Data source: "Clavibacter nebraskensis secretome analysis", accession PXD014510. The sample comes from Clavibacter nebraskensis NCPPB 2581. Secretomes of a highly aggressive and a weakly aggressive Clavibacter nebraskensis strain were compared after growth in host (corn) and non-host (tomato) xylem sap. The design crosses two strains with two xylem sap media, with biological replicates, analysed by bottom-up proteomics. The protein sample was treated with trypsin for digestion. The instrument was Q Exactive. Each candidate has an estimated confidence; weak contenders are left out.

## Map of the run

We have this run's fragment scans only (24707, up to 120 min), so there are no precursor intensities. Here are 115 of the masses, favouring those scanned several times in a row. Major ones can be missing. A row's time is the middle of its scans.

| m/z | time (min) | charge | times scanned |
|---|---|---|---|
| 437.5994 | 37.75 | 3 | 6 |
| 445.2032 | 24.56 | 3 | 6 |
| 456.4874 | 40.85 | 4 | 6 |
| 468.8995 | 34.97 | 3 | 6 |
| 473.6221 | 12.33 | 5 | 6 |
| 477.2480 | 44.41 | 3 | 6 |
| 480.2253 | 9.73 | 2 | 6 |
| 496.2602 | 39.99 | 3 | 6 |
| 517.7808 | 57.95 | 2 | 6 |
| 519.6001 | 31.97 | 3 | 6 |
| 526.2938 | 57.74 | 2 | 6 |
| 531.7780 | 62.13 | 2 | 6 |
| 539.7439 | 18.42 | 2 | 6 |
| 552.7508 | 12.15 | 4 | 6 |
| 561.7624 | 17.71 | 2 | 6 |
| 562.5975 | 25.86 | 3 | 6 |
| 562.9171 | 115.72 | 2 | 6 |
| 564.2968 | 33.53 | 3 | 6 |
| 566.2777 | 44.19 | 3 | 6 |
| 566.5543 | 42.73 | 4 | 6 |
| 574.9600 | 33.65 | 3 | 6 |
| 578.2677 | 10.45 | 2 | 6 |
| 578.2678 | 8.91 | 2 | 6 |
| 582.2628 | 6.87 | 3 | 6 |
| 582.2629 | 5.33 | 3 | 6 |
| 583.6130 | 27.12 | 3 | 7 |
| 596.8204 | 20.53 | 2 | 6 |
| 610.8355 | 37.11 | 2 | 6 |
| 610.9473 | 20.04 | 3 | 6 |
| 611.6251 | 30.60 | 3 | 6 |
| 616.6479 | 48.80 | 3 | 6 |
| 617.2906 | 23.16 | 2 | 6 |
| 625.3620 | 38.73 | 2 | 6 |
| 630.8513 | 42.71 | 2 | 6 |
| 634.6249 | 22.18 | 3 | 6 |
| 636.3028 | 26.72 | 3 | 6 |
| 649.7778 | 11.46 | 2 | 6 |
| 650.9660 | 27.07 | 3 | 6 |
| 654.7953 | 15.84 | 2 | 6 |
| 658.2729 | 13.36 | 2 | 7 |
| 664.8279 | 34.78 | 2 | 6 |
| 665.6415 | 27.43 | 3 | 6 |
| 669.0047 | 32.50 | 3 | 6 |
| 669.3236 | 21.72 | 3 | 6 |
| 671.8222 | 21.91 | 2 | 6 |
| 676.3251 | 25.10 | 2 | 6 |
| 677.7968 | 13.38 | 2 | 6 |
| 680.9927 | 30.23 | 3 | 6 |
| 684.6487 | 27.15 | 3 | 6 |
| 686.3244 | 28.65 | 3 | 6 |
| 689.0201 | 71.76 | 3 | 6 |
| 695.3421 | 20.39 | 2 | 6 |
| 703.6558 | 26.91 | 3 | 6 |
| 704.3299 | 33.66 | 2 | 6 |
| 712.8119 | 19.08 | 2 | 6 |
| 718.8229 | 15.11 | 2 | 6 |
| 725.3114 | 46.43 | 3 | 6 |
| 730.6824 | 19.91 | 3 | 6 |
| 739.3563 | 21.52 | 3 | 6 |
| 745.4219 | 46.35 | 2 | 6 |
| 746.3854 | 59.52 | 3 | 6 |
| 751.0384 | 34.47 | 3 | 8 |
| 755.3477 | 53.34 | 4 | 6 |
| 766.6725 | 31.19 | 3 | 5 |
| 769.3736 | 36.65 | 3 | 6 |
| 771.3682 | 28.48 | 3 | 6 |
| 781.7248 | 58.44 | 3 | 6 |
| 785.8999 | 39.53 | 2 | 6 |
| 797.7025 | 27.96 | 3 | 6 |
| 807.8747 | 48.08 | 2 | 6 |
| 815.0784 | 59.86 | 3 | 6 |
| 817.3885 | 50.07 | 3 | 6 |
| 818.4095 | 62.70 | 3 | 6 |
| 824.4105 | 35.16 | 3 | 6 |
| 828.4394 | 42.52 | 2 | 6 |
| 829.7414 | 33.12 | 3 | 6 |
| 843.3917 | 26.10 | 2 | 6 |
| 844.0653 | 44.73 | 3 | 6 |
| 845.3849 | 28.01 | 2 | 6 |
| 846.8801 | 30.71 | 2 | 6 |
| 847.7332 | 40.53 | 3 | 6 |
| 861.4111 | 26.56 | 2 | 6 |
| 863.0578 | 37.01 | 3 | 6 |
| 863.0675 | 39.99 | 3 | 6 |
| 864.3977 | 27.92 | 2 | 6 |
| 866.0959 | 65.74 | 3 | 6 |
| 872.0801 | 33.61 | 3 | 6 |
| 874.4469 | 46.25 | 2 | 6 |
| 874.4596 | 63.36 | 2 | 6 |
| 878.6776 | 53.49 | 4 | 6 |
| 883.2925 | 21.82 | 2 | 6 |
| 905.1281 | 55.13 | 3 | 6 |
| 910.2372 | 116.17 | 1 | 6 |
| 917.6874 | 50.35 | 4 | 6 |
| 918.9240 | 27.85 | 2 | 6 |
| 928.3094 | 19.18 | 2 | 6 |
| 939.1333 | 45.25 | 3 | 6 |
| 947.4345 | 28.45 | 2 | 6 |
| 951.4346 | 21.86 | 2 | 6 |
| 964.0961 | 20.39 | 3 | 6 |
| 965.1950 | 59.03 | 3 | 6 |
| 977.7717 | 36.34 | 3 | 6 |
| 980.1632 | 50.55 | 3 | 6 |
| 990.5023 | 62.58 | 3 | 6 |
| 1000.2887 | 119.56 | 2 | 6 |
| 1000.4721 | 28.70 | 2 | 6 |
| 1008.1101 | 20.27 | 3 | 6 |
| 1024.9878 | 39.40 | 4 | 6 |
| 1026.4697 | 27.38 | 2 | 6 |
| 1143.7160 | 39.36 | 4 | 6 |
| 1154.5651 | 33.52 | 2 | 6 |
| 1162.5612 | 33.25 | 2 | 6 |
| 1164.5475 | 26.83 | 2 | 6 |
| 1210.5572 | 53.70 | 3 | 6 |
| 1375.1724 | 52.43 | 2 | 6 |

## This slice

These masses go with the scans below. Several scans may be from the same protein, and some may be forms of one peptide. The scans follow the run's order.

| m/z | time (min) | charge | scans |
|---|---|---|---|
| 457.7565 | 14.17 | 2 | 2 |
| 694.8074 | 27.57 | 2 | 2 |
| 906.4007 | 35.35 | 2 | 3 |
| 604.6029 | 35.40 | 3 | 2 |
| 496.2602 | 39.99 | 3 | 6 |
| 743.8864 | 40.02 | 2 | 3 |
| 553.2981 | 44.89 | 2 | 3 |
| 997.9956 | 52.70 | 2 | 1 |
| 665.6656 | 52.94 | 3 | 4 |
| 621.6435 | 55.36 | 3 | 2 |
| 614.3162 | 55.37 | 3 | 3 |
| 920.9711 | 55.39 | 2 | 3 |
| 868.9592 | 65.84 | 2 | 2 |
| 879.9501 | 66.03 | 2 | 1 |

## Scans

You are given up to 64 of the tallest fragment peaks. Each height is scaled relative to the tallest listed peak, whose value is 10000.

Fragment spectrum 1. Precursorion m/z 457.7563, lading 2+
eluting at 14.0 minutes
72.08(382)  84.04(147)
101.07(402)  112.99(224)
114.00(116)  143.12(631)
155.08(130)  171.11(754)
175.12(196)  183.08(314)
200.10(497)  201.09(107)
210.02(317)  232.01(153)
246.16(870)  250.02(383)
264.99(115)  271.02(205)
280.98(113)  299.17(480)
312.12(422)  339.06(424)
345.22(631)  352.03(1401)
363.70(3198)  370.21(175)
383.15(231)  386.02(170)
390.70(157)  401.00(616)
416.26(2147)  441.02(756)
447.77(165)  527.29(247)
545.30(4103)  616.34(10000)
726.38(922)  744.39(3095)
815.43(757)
Best candidate: VAQAEAVAR
Estimated confidence: almost certain
Source protein: Extracellular nuclease (CMN_00751, A0AAI9EJP9)
Explained peaks:
72.08(382) [Imm-V]  84.04(147) [Imm-E-H2O]
101.07(402) [Imm-Q]  112.99(224) [?]
114.00(116) [?]  143.12(631) [a2]
155.08(130) [?]  171.11(754) [b2]
175.12(196) [y1]  183.08(314) [int(AE-H2O)]
200.10(497) [int(AQ)]  201.09(107) [int(AE)]
210.02(317) [?]  232.01(153) [?]
246.16(870) [y2]  250.02(383) [?]
264.99(115) [?]  271.02(205) [?]
280.98(113) [?]  299.17(480) [b3]
312.12(422) [?]  339.06(424) [?]
345.22(631) [y3]  352.03(1401) [?]
363.70(3198) [y7-H2O(2+)]  370.21(175) [b4]
383.15(231) [?]  386.02(170) [?]
390.70(157) [?]  401.00(616) [?]
416.26(2147) [y4]  441.02(756) [?]
447.77(165) [?]  527.29(247) [y5-H2O]
545.30(4103) [y5]  616.34(10000) [y6]
726.38(922) [?]  744.39(3095) [y7]
815.43(757) [y8]

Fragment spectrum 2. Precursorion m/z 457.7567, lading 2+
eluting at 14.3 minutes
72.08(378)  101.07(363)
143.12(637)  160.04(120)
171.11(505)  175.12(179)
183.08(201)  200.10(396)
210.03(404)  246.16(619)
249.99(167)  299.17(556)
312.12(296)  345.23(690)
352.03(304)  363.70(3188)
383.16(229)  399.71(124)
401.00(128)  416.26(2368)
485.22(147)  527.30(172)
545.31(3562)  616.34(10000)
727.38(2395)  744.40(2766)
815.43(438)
The same precursor as scan 1 and at about the same time. Recurring here: scan 1's b3, y1, y2, y3, y4, y5, y6 and y7.
Best candidate: VAQAEAVAR
Estimated confidence: almost certain
Source protein: Extracellular nuclease (CMN_00751, A0AAI9EJP9)
Explained peaks:
72.08(378) [Imm-V]  101.07(363) [Imm-Q]
143.12(637) [a2]  160.04(120) [?]
171.11(505) [b2]  175.12(179) [y1]
183.08(201) [?]  200.10(396) [int(AQ)]
210.03(404) [?]  246.16(619) [y2]
249.99(167) [?]  299.17(556) [b3]
312.12(296) [?]  345.23(690) [y3]
352.03(304) [?]  363.70(3188) [y7-H2O(2+)]
383.16(229) [?]  399.71(124) [y8-NH3(2+)]
401.00(128) [?]  416.26(2368) [y4]
485.22(147) [?]  527.30(172) [y5-H2O]
545.31(3562) [y5]  616.34(10000) [y6]
727.38(2395) [y7-NH3]  744.40(2766) [y7]
815.43(438) [?]

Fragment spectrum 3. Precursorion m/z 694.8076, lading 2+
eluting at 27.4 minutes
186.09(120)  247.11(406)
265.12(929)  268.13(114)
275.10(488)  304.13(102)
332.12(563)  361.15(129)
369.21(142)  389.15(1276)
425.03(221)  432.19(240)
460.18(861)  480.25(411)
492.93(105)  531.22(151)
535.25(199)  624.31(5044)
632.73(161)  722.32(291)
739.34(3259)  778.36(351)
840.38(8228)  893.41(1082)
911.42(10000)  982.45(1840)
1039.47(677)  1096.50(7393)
Best candidate: EYGGAATDGSSAFR
Estimated confidence: almost certain
Source protein: Extracellular nuclease (CMN_00751, A0AAI9EJP9)
Explained peaks:
186.09(120) [int(GGA)]  247.11(406) [?]
265.12(929) [a2]  268.13(114) [?]
275.10(488) [b2-H2O]  304.13(102) [?]
332.12(563) [b3-H2O]  361.15(129) [?]
369.21(142) [?]  389.15(1276) [b4-H2O]
425.03(221) [?]  432.19(240) [?]
460.18(861) [b5-H2O]  480.25(411) [y4]
492.93(105) [?]  531.22(151) [b6-H2O]
535.25(199) [?]  624.31(5044) [y6]
632.73(161) [?]  722.32(291) [y7-NH3]
739.34(3259) [y7]  778.36(351) [?]
840.38(8228) [y8]  893.41(1082) [y9-H2O]
911.42(10000) [y9]  982.45(1840) [y10]
1039.47(677) [y11]  1096.50(7393) [y12]

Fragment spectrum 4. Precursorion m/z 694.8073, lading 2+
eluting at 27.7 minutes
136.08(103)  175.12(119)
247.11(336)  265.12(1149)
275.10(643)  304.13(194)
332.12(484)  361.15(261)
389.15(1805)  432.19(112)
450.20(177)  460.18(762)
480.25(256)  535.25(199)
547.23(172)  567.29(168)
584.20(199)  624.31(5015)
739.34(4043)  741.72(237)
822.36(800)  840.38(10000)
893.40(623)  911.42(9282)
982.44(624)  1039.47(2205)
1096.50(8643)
The same precursor as scan 3 and at about the same time. Shared peaks include that scan's y4, y6, y7, y8, y9, y10, y11 and y12.
Best candidate: EYGGAATDGSSAFR
Estimated confidence: almost certain
Source protein: Extracellular nuclease (CMN_00751, A0AAI9EJP9)
Explained peaks:
136.08(103) [Imm-Y]  175.12(119) [y1]
247.11(336) [?]  265.12(1149) [a2]
275.10(643) [b2-H2O]  304.13(194) [?]
332.12(484) [b3-H2O]  361.15(261) [?]
389.15(1805) [b4-H2O]  432.19(112) [?]
450.20(177) [?]  460.18(762) [b5-H2O]
480.25(256) [y4]  535.25(199) [?]
547.23(172) [?]  567.29(168) [y5]
584.20(199) [?]  624.31(5015) [y6]
739.34(4043) [y7]  741.72(237) [?]
822.36(800) [y8-H2O]  840.38(10000) [y8]
893.40(623) [y9-H2O]  911.42(9282) [y9]
982.44(624) [y10]  1039.47(2205) [y11]
1096.50(8643) [y12]

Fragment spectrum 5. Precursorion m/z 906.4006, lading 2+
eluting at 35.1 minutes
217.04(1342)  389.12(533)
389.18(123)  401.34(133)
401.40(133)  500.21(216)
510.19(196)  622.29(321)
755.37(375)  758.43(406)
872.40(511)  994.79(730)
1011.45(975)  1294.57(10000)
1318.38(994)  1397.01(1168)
Best candidate: SGSGTQPADGQGFFNADR
Estimated confidence: about even
Source protein: Extracellular nuclease (CMN_00751, A0AAI9EJP9), if the peptide is right
Explained peaks:
217.04(1342) [?]  389.12(533) [?]
389.18(123) [?]  401.34(133) [?]
401.40(133) [?]  500.21(216) [b6-H2O]
510.19(196) [?]  622.29(321) [y5]
755.37(375) [?]  758.43(406) [?]
872.40(511) [?]  994.79(730) [?]
1011.45(975) [y9]  1294.57(10000) [y12]
1318.38(994) [?]  1397.01(1168) [?]

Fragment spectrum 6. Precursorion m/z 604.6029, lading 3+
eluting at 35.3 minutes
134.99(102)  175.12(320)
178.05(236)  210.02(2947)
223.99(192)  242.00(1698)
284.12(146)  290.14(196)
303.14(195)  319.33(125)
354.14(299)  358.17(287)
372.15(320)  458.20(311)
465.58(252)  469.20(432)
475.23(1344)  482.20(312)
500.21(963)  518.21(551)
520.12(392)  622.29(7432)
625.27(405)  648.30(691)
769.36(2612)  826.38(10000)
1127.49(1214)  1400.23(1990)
Best candidate: SGSGTQPADGQGFFNADR
Estimated confidence: highly likely
Source protein: Extracellular nuclease (CMN_00751, A0AAI9EJP9)
Explained peaks:
134.99(102) [?]  175.12(320) [y1]
178.05(236) [?]  210.02(2947) [?]
223.99(192) [?]  242.00(1698) [?]
284.12(146) [int(PAD)]  290.14(196) [y2]
303.14(195) [y5-NH3(2+)]  319.33(125) [?]
354.14(299) [?]  358.17(287) [?]
372.15(320) [b5-H2O]  458.20(311) [y4-NH3]
465.58(252) [?]  469.20(432) [int(PADGQ)]
475.23(1344) [y4]  482.20(312) [?]
500.21(963) [b6-H2O]  518.21(551) [b6]
520.12(392) [?]  622.29(7432) [y5]
625.27(405) [?]  648.30(691) [?]
769.36(2612) [y6]  826.38(10000) [y7]
1127.49(1214) [?]  1400.23(1990) [?]

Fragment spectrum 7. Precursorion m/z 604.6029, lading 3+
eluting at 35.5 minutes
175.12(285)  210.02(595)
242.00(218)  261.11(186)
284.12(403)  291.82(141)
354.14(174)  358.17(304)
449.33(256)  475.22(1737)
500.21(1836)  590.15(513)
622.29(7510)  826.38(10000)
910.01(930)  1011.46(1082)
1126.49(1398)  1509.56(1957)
Same precursor as scan 6 and at about the same time. The peaks in common include that scan's y1, y4, y5 and y7.
Best candidate: SGSGTQPADGQGFFNADR
Estimated confidence: highly likely
Source protein: Extracellular nuclease (CMN_00751, A0AAI9EJP9)
Explained peaks:
175.12(285) [y1]  210.02(595) [?]
242.00(218) [?]  261.11(186) [?]
284.12(403) [int(PAD)]  291.82(141) [?]
354.14(174) [?]  358.17(304) [?]
449.33(256) [?]  475.22(1737) [y4]
500.21(1836) [b6-H2O]  590.15(513) [?]
622.29(7510) [y5]  826.38(10000) [y7]
910.01(930) [?]  1011.46(1082) [y9]
1126.49(1398) [y10]  1509.56(1957) [?]

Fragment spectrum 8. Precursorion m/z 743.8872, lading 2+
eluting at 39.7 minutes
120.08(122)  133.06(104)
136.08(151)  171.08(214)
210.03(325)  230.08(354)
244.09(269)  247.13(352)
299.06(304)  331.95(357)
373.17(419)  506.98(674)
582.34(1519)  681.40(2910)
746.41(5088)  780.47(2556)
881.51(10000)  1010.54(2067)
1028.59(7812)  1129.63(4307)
Best candidate: GGDQTFTVVANHLK
Estimated confidence: almost certain
Source protein: Extracellular nuclease (CMN_00751, A0AAI9EJP9)
Explained peaks:
120.08(122) [Imm-F]  133.06(104) [?]
136.08(151) [?]  171.08(214) [?]
210.03(325) [?]  230.08(354) [b3]
244.09(269) [int(DQ)]  247.13(352) [?]
299.06(304) [?]  331.95(357) [?]
373.17(419) [?]  506.98(674) [?]
582.34(1519) [y5]  681.40(2910) [y6]
746.41(5088) [?]  780.47(2556) [y7]
881.51(10000) [?]  1010.54(2067) [?]
1028.59(7812) [y9]  1129.63(4307) [y10]

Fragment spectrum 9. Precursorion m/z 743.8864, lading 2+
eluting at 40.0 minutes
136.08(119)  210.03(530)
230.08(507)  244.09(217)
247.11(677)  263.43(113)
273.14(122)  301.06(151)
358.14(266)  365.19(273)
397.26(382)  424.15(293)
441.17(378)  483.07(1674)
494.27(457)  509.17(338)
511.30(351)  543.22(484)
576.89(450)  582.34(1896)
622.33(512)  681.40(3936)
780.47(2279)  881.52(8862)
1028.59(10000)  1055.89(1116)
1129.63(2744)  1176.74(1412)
Same precursor as scan 8 and at about the same time. Recurring here: that scan's b3, y5, y6, y7, y9 and y10.
Best candidate: GGDQTFTVVANHLK
Estimated confidence: almost certain
Source protein: Extracellular nuclease (CMN_00751, A0AAI9EJP9)
Explained peaks:
136.08(119) [?]  210.03(530) [?]
230.08(507) [b3]  244.09(217) [int(DQ)]
247.11(677) [?]  263.43(113) [?]
273.14(122) [?]  301.06(151) [?]
358.14(266) [b4]  365.19(273) [int(NHL)]
397.26(382) [y3]  424.15(293) [?]
441.17(378) [b5-H2O]  483.07(1674) [?]
494.27(457) [y4-NH3]  509.17(338) [?]
511.30(351) [y4]  543.22(484) [?]
576.89(450) [?]  582.34(1896) [y5]
622.33(512) [?]  681.40(3936) [y6]
780.47(2279) [y7]  881.52(8862) [y8]
1028.59(10000) [y9]  1055.89(1116) [?]
1129.63(2744) [y10]  1176.74(1412) [?]

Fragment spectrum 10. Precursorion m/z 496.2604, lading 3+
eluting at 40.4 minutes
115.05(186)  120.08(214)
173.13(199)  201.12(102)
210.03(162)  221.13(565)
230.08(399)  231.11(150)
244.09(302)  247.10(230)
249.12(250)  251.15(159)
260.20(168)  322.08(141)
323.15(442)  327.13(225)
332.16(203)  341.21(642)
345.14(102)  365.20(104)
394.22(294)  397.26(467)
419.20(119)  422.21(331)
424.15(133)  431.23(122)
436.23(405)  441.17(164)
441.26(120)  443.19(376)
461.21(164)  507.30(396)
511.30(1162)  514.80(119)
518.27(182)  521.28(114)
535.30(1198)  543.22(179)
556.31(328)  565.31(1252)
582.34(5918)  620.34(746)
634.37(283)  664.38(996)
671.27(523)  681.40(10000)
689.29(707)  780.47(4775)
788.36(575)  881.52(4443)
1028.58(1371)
The same neutral mass as scan 8, at another charge. Shared peaks include scan 8's b3, y5, y6, y7 and y9.
Best candidate: GGDQTFTVVANHLK
Estimated confidence: almost certain
Source protein: Extracellular nuclease (CMN_00751, A0AAI9EJP9)
Explained peaks:
115.05(186) [b2]  120.08(214) [Imm-F]
173.13(199) [int(TV-CO)]  201.12(102) [int(TV)]
210.03(162) [?]  221.13(565) [int(TF-CO)]
230.08(399) [b3]  231.11(150) [int(TF-H2O)]
244.09(302) [int(DQ)]  247.10(230) [?]
249.12(250) [int(TF)]  251.15(159) [int(HL)]
260.20(168) [y2]  322.08(141) [?]
323.15(442) [int(ANH)]  327.13(225) [?]
332.16(203) [?]  341.21(642) [y6(2+)]
345.14(102) [?]  365.20(104) [?]
394.22(294) [?]  397.26(467) [y3]
419.20(119) [?]  422.21(331) [int(VANH)]
424.15(133) [?]  431.23(122) [?]
436.23(405) [int(ANHL)]  441.17(164) [b5-H2O]
441.26(120) [y8(2+)]  443.19(376) [?]
461.21(164) [?]  507.30(396) [?]
511.30(1162) [y4]  514.80(119) [y9(2+)]
518.27(182) [?]  521.28(114) [?]
535.30(1198) [?]  543.22(179) [?]
556.31(328) [y10-H2O(2+)]  565.31(1252) [?]
582.34(5918) [y5]  620.34(746) [y11-H2O(2+)]
634.37(283) [?]  664.38(996) [y6-NH3]
671.27(523) [?]  681.40(10000) [y6]
689.29(707) [b7-H2O]  780.47(4775) [y7]
788.36(575) [b8-H2O]  881.52(4443) [y8]
1028.58(1371) [y9]

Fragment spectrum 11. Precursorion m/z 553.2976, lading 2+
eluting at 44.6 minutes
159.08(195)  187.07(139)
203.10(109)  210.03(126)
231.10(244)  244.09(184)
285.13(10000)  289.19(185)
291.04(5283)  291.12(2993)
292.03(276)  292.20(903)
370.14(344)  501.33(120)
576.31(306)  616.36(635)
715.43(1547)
Best candidate: DAGFVDLVAAK
Estimated confidence: highly likely
Source protein: Extracellular nuclease (CMN_00751, A0AAI9EJP9)
Explained peaks:
159.08(195) [a2]  187.07(139) [b2]
203.10(109) [?]  210.03(126) [?]
231.10(244) [?]  244.09(184) [b3]
285.13(10000) [?]  289.19(185) [y3]
291.04(5283) [?]  291.12(2993) [?]
292.03(276) [?]  292.20(903) [?]
370.14(344) [?]  501.33(120) [y5]
576.31(306) [?]  616.36(635) [y6]
715.43(1547) [y7]

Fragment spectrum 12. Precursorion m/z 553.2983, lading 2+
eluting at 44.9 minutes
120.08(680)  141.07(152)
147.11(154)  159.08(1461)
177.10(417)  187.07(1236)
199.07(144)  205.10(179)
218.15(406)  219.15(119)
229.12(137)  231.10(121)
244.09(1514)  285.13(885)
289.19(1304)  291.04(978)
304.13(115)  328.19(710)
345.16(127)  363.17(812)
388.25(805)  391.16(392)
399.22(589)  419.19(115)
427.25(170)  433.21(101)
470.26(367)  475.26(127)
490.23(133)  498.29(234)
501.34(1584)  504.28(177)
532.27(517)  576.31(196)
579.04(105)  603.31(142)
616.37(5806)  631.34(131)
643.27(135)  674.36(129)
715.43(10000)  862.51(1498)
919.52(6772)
The same precursor as scan 11 and at about the same time. The peaks in common include that scan's b2, b3, y3, y5, y6 and y7.
Best candidate: DAGFVDLVAAK
Estimated confidence: almost certain
Source protein: Extracellular nuclease (CMN_00751, A0AAI9EJP9)
Explained peaks:
120.08(680) [Imm-F]  141.07(152) [?]
147.11(154) [y1]  159.08(1461) [a2]
177.10(417) [int(GF-CO)]  187.07(1236) [b2]
199.07(144) [?]  205.10(179) [int(GF)]
218.15(406) [y2]  219.15(119) [?]
229.12(137) [int(DL)]  231.10(121) [?]
244.09(1514) [b3]  285.13(885) [?]
289.19(1304) [y3]  291.04(978) [?]
304.13(115) [?]  328.19(710) [int(VDL)]
345.16(127) [?]  363.17(812) [a4]
388.25(805) [y4]  391.16(392) [b4]
399.22(589) [int(DLVA)]  419.19(115) [int(GFVD)]
427.25(170) [int(VDLV)]  433.21(101) [?]
470.26(367) [?]  475.26(127) [int(FVDL)]
490.23(133) [b5]  498.29(234) [?]
501.34(1584) [y5]  504.28(177) [?]
532.27(517) [?]  576.31(196) [?]
579.04(105) [?]  603.31(142) [?]
616.37(5806) [y6]  631.34(131) [?]
643.27(135) [?]  674.36(129) [?]
715.43(10000) [y7]  862.51(1498) [y8]
919.52(6772) [y9]

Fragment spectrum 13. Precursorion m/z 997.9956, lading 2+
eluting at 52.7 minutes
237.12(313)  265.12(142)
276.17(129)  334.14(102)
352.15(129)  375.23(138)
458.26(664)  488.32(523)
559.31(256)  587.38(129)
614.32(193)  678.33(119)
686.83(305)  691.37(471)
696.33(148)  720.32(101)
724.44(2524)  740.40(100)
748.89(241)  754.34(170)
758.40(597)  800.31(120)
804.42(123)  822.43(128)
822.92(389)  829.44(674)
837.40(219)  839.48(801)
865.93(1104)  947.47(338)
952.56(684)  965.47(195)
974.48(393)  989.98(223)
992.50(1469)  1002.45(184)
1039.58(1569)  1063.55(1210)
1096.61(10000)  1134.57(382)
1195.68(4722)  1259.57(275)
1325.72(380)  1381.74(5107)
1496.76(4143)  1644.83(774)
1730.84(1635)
Best candidate: TYSFDGEVGSLDHVLVTR
Estimated confidence: almost certain
Source protein: Extracellular nuclease (CMN_00751, A0AAI9EJP9)
Explained peaks:
237.12(313) [a2]  265.12(142) [b2]
276.17(129) [y2]  334.14(102) [b3-H2O]
352.15(129) [b3]  375.23(138) [y3]
458.26(664) [?]  488.32(523) [y4]
559.31(256) [?]  587.38(129) [y5]
614.32(193) [?]  678.33(119) [?]
686.83(305) [?]  691.37(471) [y13(2+)]
696.33(148) [?]  720.32(101) [?]
724.44(2524) [y6]  740.40(100) [?]
748.89(241) [y14(2+)]  754.34(170) [b14(2+)]
758.40(597) [?]  800.31(120) [b7]
804.42(123) [?]  822.43(128) [y15(2+)]
822.92(389) [?]  829.44(674) [?]
837.40(219) [?]  839.48(801) [y7]
865.93(1104) [y16(2+)]  947.47(338) [y17(2+)]
952.56(684) [y8]  965.47(195) [?]
974.48(393) [?]  989.98(223) [?]
992.50(1469) [?]  1002.45(184) [?]
1039.58(1569) [y9]  1063.55(1210) [?]
1096.61(10000) [y10]  1134.57(382) [?]
1195.68(4722) [y11]  1259.57(275) [?]
1325.72(380) [?]  1381.74(5107) [y13]
1496.76(4143) [y14]  1644.83(774) [?]
1730.84(1635) [y16]

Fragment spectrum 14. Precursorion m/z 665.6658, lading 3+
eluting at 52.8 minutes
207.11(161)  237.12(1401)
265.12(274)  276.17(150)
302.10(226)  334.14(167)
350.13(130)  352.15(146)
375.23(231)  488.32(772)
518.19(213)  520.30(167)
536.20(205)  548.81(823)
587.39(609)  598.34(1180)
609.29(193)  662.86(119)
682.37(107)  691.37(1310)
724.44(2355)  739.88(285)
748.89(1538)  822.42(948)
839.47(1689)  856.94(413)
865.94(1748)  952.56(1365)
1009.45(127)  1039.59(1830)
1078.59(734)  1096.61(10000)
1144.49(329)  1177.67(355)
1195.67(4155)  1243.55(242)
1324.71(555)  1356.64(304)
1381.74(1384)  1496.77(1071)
Same neutral mass as scan 13, at another charge and at about the same time. Shared peaks include that scan's y10, y11, y13, y13(2+), y14, y14(2+), y15(2+) and y16(2+).
Best candidate: TYSFDGEVGSLDHVLVTR
Estimated confidence: almost certain
Source protein: Extracellular nuclease (CMN_00751, A0AAI9EJP9)
Explained peaks:
207.11(161) [?]  237.12(1401) [a2]
265.12(274) [b2]  276.17(150) [y2]
302.10(226) [int(DGE)]  334.14(167) [b3-H2O]
350.13(130) [int(SFD)]  352.15(146) [b3]
375.23(231) [y3]  488.32(772) [y4]
518.19(213) [?]  520.30(167) [y9(2+)]
536.20(205) [?]  548.81(823) [y10(2+)]
587.39(609) [y5]  598.34(1180) [y11(2+)]
609.29(193) [?]  662.86(119) [y12(2+)]
682.37(107) [y13-H2O(2+)]  691.37(1310) [y13(2+)]
724.44(2355) [y6]  739.88(285) [y14-H2O(2+)]
748.89(1538) [y14(2+)]  822.42(948) [y15(2+)]
839.47(1689) [y7]  856.94(413) [y16-H2O(2+)]
865.94(1748) [y16(2+)]  952.56(1365) [y8]
1009.45(127) [?]  1039.59(1830) [y9]
1078.59(734) [y10-H2O]  1096.61(10000) [y10]
1144.49(329) [?]  1177.67(355) [y11-H2O]
1195.67(4155) [y11]  1243.55(242) [?]
1324.71(555) [y12]  1356.64(304) [?]
1381.74(1384) [y13]  1496.77(1071) [y14]

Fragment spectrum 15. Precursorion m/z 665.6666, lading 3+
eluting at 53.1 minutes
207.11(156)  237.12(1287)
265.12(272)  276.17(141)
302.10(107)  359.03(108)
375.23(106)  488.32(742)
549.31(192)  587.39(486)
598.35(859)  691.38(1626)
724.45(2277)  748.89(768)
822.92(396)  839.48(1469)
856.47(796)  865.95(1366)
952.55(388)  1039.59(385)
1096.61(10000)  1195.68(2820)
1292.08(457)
The same neutral mass as scan 13, at another charge and at about the same time. Shared peaks include that scan's y7, y8, y9, y10, y11, y13(2+), y14(2+) and y16(2+).
Best candidate: TYSFDGEVGSLDHVLVTR
Estimated confidence: almost certain
Source protein: Extracellular nuclease (CMN_00751, A0AAI9EJP9)
Explained peaks:
207.11(156) [?]  237.12(1287) [a2]
265.12(272) [b2]  276.17(141) [y2]
302.10(107) [int(DGE)]  359.03(108) [?]
375.23(106) [y3]  488.32(742) [y4]
549.31(192) [?]  587.39(486) [y5]
598.35(859) [y11(2+)]  691.38(1626) [y13(2+)]
724.45(2277) [y6]  748.89(768) [y14(2+)]
822.92(396) [?]  839.48(1469) [y7]
856.47(796) [?]  865.95(1366) [y16(2+)]
952.55(388) [y8]  1039.59(385) [y9]
1096.61(10000) [y10]  1195.68(2820) [y11]
1292.08(457) [?]

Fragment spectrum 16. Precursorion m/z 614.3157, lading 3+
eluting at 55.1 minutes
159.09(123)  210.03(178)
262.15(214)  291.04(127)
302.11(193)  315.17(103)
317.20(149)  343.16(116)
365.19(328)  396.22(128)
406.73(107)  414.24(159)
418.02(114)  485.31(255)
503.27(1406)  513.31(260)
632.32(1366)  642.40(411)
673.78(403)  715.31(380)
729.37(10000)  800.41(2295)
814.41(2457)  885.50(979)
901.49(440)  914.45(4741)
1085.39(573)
Best candidate: VTGVGVWDINAPEWAAR
Estimated confidence: almost certain
Source protein: Extracellular nuclease (CMN_00751, A0AAI9EJP9)
Explained peaks:
159.09(123) [Imm-W]  210.03(178) [?]
262.15(214) [?]  291.04(127) [?]
302.11(193) [int(WD)]  315.17(103) [int(TGVG)]
317.20(149) [y3]  343.16(116) [int(DIN)]
365.19(328) [y6(2+)]  396.22(128) [b5-H2O]
406.73(107) [?]  414.24(159) [b5]
418.02(114) [?]  485.31(255) [a6]
503.27(1406) [y4]  513.31(260) [b6]
632.32(1366) [y5]  642.40(411) [?]
673.78(403) [?]  715.31(380) [?]
729.37(10000) [y6]  800.41(2295) [y7]
814.41(2457) [b8]  885.50(979) [?]
901.49(440) [?]  914.45(4741) [y8]
1085.39(573) [?]

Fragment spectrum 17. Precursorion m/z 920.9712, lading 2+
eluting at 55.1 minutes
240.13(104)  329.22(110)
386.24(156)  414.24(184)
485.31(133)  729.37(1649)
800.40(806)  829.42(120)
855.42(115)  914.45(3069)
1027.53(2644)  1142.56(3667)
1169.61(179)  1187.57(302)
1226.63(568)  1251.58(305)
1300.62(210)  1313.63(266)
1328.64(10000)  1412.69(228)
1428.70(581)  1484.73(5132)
The same neutral mass as scan 16, at another charge and at about the same time. The peaks in common include that scan's b5, y6, y7 and y8.
Best candidate: VTGVGVWDINAPEWAAR
Estimated confidence: almost certain
Source protein: Extracellular nuclease (CMN_00751, A0AAI9EJP9)
Explained peaks:
240.13(104) [b3-H2O]  329.22(110) [?]
386.24(156) [a5]  414.24(184) [b5]
485.31(133) [?]  729.37(1649) [y6]
800.40(806) [y7]  829.42(120) [?]
855.42(115) [?]  914.45(3069) [y8]
1027.53(2644) [y9]  1142.56(3667) [y10]
1169.61(179) [?]  1187.57(302) [?]
1226.63(568) [?]  1251.58(305) [?]
1300.62(210) [?]  1313.63(266) [?]
1328.64(10000) [y11]  1412.69(228) [?]
1428.70(581) [?]  1484.73(5132) [y13]

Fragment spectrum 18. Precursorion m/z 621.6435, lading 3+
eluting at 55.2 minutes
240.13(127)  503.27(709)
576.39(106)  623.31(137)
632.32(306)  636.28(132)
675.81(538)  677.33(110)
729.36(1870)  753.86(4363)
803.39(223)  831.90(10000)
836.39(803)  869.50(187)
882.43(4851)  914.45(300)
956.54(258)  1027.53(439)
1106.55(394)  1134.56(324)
Against scan 17, this peptide measures about 21.98 Da heavier. Recurring here: scan 17's y6, y8 and y9.
Best candidate: VTGVGVWDINAPEWAAR + a sodium ion in place of a proton (+21.982 Da) (site open)
Estimated confidence: highly likely
Source protein: Extracellular nuclease (CMN_00751, A0AAI9EJP9)
Explained peaks:
240.13(127) [b3-H2O]  503.27(709) [y4]
576.39(106) [?]  623.31(137) [?]
632.32(306) [y5]  636.28(132) [?]
675.81(538) [y11(2+)]  677.33(110) [?]
729.36(1870) [y6]  753.86(4363) [y13(2+)]
803.39(223) [y14(2+)]  831.90(10000) [y15(2+)]
836.39(803) [b8]  869.50(187) [?]
882.43(4851) [y16(2+)]  914.45(300) [y8]
956.54(258) [?]  1027.53(439) [y9]
1106.55(394) [?]  1134.56(324) [b11]

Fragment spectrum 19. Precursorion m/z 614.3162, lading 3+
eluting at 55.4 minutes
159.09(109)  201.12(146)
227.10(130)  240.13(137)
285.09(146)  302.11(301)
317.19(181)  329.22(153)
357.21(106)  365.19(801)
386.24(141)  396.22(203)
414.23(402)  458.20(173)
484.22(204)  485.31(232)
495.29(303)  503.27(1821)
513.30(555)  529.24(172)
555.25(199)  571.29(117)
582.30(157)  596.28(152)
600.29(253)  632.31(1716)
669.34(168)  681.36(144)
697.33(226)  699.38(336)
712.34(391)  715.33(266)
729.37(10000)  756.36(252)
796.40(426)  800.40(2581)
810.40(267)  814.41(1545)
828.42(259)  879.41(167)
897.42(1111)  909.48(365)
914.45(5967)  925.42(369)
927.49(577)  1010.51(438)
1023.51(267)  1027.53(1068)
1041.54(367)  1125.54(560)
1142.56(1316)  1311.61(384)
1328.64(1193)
The same neutral mass as scan 17, in a different charge state and at about the same time. Recurring here: that scan's b5, y6, y7, y8, y9, y10 and y11.
Best candidate: VTGVGVWDINAPEWAAR
Estimated confidence: almost certain
Source protein: Extracellular nuclease (CMN_00751, A0AAI9EJP9)
Explained peaks:
159.09(109) [Imm-W]  201.12(146) [b2]
227.10(130) [int(PE)]  240.13(137) [b3-H2O]
285.09(146) [?]  302.11(301) [int(WD)]
317.19(181) [y3]  329.22(153) [a4]
357.21(106) [b4]  365.19(801) [y6(2+)]
386.24(141) [a5]  396.22(203) [b5-H2O]
414.23(402) [b5]  458.20(173) [int(GVWD)]
484.22(204) [int(APEW)]  485.31(232) [a6]
495.29(303) [b6-H2O]  503.27(1821) [y4]
513.30(555) [b6]  529.24(172) [int(WDIN)]
555.25(199) [int(PEWAA)]  571.29(117) [?]
582.30(157) [?]  596.28(152) [?]
600.29(253) [?]  632.31(1716) [y5]
669.34(168) [?]  681.36(144) [?]
697.33(226) [?]  699.38(336) [b7]
712.34(391) [y6-NH3]  715.33(266) [?]
729.37(10000) [y6]  756.36(252) [?]
796.40(426) [b8-H2O]  800.40(2581) [y7]
810.40(267) [?]  814.41(1545) [b8]
828.42(259) [?]  879.41(167) [?]
897.42(1111) [y8-NH3]  909.48(365) [b9-H2O]
914.45(5967) [y8]  925.42(369) [?]
927.49(577) [b9]  1010.51(438) [y9-NH3]
1023.51(267) [?]  1027.53(1068) [y9]
1041.54(367) [b10]  1125.54(560) [y10-NH3]
1142.56(1316) [y10]  1311.61(384) [y11-NH3]
1328.64(1193) [y11]

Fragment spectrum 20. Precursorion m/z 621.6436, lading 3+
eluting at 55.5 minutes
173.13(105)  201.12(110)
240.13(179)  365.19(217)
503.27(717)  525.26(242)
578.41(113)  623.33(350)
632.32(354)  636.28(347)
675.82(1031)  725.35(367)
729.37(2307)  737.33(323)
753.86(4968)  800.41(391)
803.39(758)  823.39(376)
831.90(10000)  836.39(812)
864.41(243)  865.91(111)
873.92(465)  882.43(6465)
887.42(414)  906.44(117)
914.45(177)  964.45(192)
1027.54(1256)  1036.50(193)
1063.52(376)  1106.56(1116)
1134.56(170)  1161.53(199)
The same precursor as scan 18 and at about the same time. The peaks in common include scan 18's y6, y8, y9, y11(2+), y13(2+), y14(2+), y15(2+) and y16(2+).
Best candidate: VTGVGVWDINAPEWAAR + a sodium ion in place of a proton (+21.982 Da) (site open)
Estimated confidence: highly likely
Source protein: Extracellular nuclease (CMN_00751, A0AAI9EJP9)
Explained peaks:
173.13(105) [a2]  201.12(110) [b2]
240.13(179) [b3-H2O]  365.19(217) [y6(2+)]
503.27(717) [y4]  525.26(242) [?]
578.41(113) [?]  623.33(350) [?]
632.32(354) [y5]  636.28(347) [?]
675.82(1031) [y11(2+)]  725.35(367) [y12(2+)]
729.37(2307) [y6]  737.33(323) [?]
753.86(4968) [y13(2+)]  800.41(391) [y7]
803.39(758) [y14(2+)]  823.39(376) [y15-NH3(2+)]
831.90(10000) [y15(2+)]  836.39(812) [b8]
864.41(243) [?]  865.91(111) [?]
873.92(465) [y16-NH3(2+)]  882.43(6465) [y16(2+)]
887.42(414) [?]  906.44(117) [?]
914.45(177) [y8]  964.45(192) [?]
1027.54(1256) [y9]  1036.50(193) [?]
1063.52(376) [b10]  1106.56(1116) [a11]
1134.56(170) [b11]  1161.53(199) [?]

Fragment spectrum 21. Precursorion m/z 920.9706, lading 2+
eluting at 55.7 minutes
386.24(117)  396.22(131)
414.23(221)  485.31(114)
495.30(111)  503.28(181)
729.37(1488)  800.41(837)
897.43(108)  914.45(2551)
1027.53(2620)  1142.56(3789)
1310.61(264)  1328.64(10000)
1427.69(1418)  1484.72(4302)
The same neutral mass as scan 19, in a different charge state and at about the same time. Shared peaks include that scan's b5, y4, y6, y7, y8, y9, y10 and y11.
Best candidate: VTGVGVWDINAPEWAAR
Estimated confidence: almost certain
Source protein: Extracellular nuclease (CMN_00751, A0AAI9EJP9)
Explained peaks:
386.24(117) [a5]  396.22(131) [b5-H2O]
414.23(221) [b5]  485.31(114) [?]
495.30(111) [b6-H2O]  503.28(181) [y4]
729.37(1488) [y6]  800.41(837) [y7]
897.43(108) [y8-NH3]  914.45(2551) [y8]
1027.53(2620) [y9]  1142.56(3789) [y10]
1310.61(264) [?]  1328.64(10000) [y11]
1427.69(1418) [y12]  1484.72(4302) [y13]

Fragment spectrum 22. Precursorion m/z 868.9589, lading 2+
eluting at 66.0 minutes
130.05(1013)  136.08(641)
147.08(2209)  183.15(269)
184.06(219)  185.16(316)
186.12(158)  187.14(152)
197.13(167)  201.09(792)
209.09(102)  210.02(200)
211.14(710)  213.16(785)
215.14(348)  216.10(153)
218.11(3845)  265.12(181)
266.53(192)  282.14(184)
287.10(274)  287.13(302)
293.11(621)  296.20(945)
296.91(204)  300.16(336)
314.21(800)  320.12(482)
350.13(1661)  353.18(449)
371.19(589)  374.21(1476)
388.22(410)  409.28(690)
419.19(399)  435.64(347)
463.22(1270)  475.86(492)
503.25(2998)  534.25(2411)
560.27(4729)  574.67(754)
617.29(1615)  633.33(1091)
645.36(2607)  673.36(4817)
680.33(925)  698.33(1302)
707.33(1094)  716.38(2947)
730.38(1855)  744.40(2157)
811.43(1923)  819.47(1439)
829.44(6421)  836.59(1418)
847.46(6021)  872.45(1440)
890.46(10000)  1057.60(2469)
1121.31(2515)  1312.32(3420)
Best candidate: VLTLTDGFPLYEGLAQ
Estimated confidence: highly likely
Source protein: Serine hydroxymethyltransferase (glyA, A0AAI8ZK24)
Explained peaks:
130.05(1013) [y1-NH3]  136.08(641) [Imm-Y]
147.08(2209) [y1]  183.15(269) [int(PL-CO)]
184.06(219) [?]  185.16(316) [a2]
186.12(158) [?]  187.14(152) [int(LT-CO)]
197.13(167) [int(LT-H2O)]  201.09(792) [y2-NH3]
209.09(102) [?]  210.02(200) [?]
211.14(710) [int(PL)]  213.16(785) [b2]
215.14(348) [int(LT)]  216.10(153) [?]
218.11(3845) [y2]  265.12(181) [int(YE-CO)]
266.53(192) [?]  282.14(184) [int(EGL-H2O)]
287.10(274) [?]  287.13(302) [?]
293.11(621) [int(YE)]  296.20(945) [b3-H2O]
296.91(204) [?]  300.16(336) [int(EGL)]
314.21(800) [b3]  320.12(482) [int(DGF)]
350.13(1661) [int(YEG)]  353.18(449) [?]
371.19(589) [y4-NH3]  374.21(1476) [int(PLY)]
388.22(410) [y4]  409.28(690) [b4-H2O]
419.19(399) [?]  435.64(347) [?]
463.22(1270) [int(LYEG)]  475.86(492) [?]
503.25(2998) [int(PLYE)]  534.25(2411) [?]
560.27(4729) [int(PLYEG)]  574.67(754) [?]
617.29(1615) [?]  633.33(1091) [?]
645.36(2607) [?]  673.36(4817) [int(PLYEGL)]
680.33(925) [y6]  698.33(1302) [?]
707.33(1094) [?]  716.38(2947) [?]
730.38(1855) [?]  744.40(2157) [?]
811.43(1923) [?]  819.47(1439) [?]
829.44(6421) [b8-H2O]  836.59(1418) [?]
847.46(6021) [b8]  872.45(1440) [y8-H2O]
890.46(10000) [y8]  1057.60(2469) [b10]
1121.31(2515) [?]  1312.32(3420) [?]

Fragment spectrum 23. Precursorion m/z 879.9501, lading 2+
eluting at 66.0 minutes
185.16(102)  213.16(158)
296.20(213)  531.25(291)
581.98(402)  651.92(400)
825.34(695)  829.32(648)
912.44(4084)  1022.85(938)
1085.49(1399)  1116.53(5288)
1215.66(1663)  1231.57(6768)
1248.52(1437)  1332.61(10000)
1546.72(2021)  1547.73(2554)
Best candidate: VLTLTDGFPLYEGLAQ plus a sodium ion in place of a proton (+21.982 Da), site not determined
Estimated confidence: about even
Source protein: Serine hydroxymethyltransferase (glyA, A0AAI8ZK24), if the peptide is right
Explained peaks:
185.16(102) [a2]  213.16(158) [b2]
296.20(213) [b3-H2O]  531.25(291) [?]
581.98(402) [?]  651.92(400) [?]
825.34(695) [?]  829.32(648) [?]
912.44(4084) [y8]  1022.85(938) [?]
1085.49(1399) [?]  1116.53(5288) [y10]
1215.66(1663) [?]  1231.57(6768) [y11]
1248.52(1437) [?]  1332.61(10000) [y12]
1546.72(2021) [y14]  1547.73(2554) [y14 M+1]

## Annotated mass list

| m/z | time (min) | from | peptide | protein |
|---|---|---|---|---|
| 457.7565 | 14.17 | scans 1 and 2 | VAQAEAVAR | Extracellular nuclease (A0AAI9EJP9) |
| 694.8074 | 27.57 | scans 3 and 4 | EYGGAATDGSSAFR | Extracellular nuclease (A0AAI9EJP9) |
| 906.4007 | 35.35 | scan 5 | SGSGTQPADGQGFFNADR (uncertain) | Extracellular nuclease (A0AAI9EJP9), if the peptide is right |
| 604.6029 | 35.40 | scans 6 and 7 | SGSGTQPADGQGFFNADR | Extracellular nuclease (A0AAI9EJP9) |
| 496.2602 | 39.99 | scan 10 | GGDQTFTVVANHLK | Extracellular nuclease (A0AAI9EJP9) |
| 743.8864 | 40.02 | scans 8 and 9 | GGDQTFTVVANHLK | Extracellular nuclease (A0AAI9EJP9) |
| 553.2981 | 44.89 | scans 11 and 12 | DAGFVDLVAAK | Extracellular nuclease (A0AAI9EJP9) |
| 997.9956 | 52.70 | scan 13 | TYSFDGEVGSLDHVLVTR | Extracellular nuclease (A0AAI9EJP9) |
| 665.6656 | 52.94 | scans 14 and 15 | TYSFDGEVGSLDHVLVTR | Extracellular nuclease (A0AAI9EJP9) |
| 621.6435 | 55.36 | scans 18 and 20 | VTGVGVWDINAPEWAAR plus a sodium ion in place of a proton (+21.982 Da), site not determined | Extracellular nuclease (A0AAI9EJP9) |
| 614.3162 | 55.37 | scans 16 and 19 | VTGVGVWDINAPEWAAR | Extracellular nuclease (A0AAI9EJP9) |
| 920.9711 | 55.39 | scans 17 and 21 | VTGVGVWDINAPEWAAR | Extracellular nuclease (A0AAI9EJP9) |
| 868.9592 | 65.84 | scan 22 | VLTLTDGFPLYEGLAQ | glyA |
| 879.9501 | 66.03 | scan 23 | VLTLTDGFPLYEGLAQ plus a sodium ion in place of a proton (+21.982 Da), site not determined (only a guess) | glyA, if the peptide is right |

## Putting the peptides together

- Scans 1, 2, 3, 4, 6, 7, 8, 9, 10, 11, 12, 13, 14, 15, 16, 17, 18, 19, 20 and 21: 7 peptides of Extracellular nuclease (CMN_00751, A0AAI9EJP9). These scans cover residues 458-471, 474-500, 534-544, 550-567 and 573-603 of its 715 residues. Scan 5 may belong here too.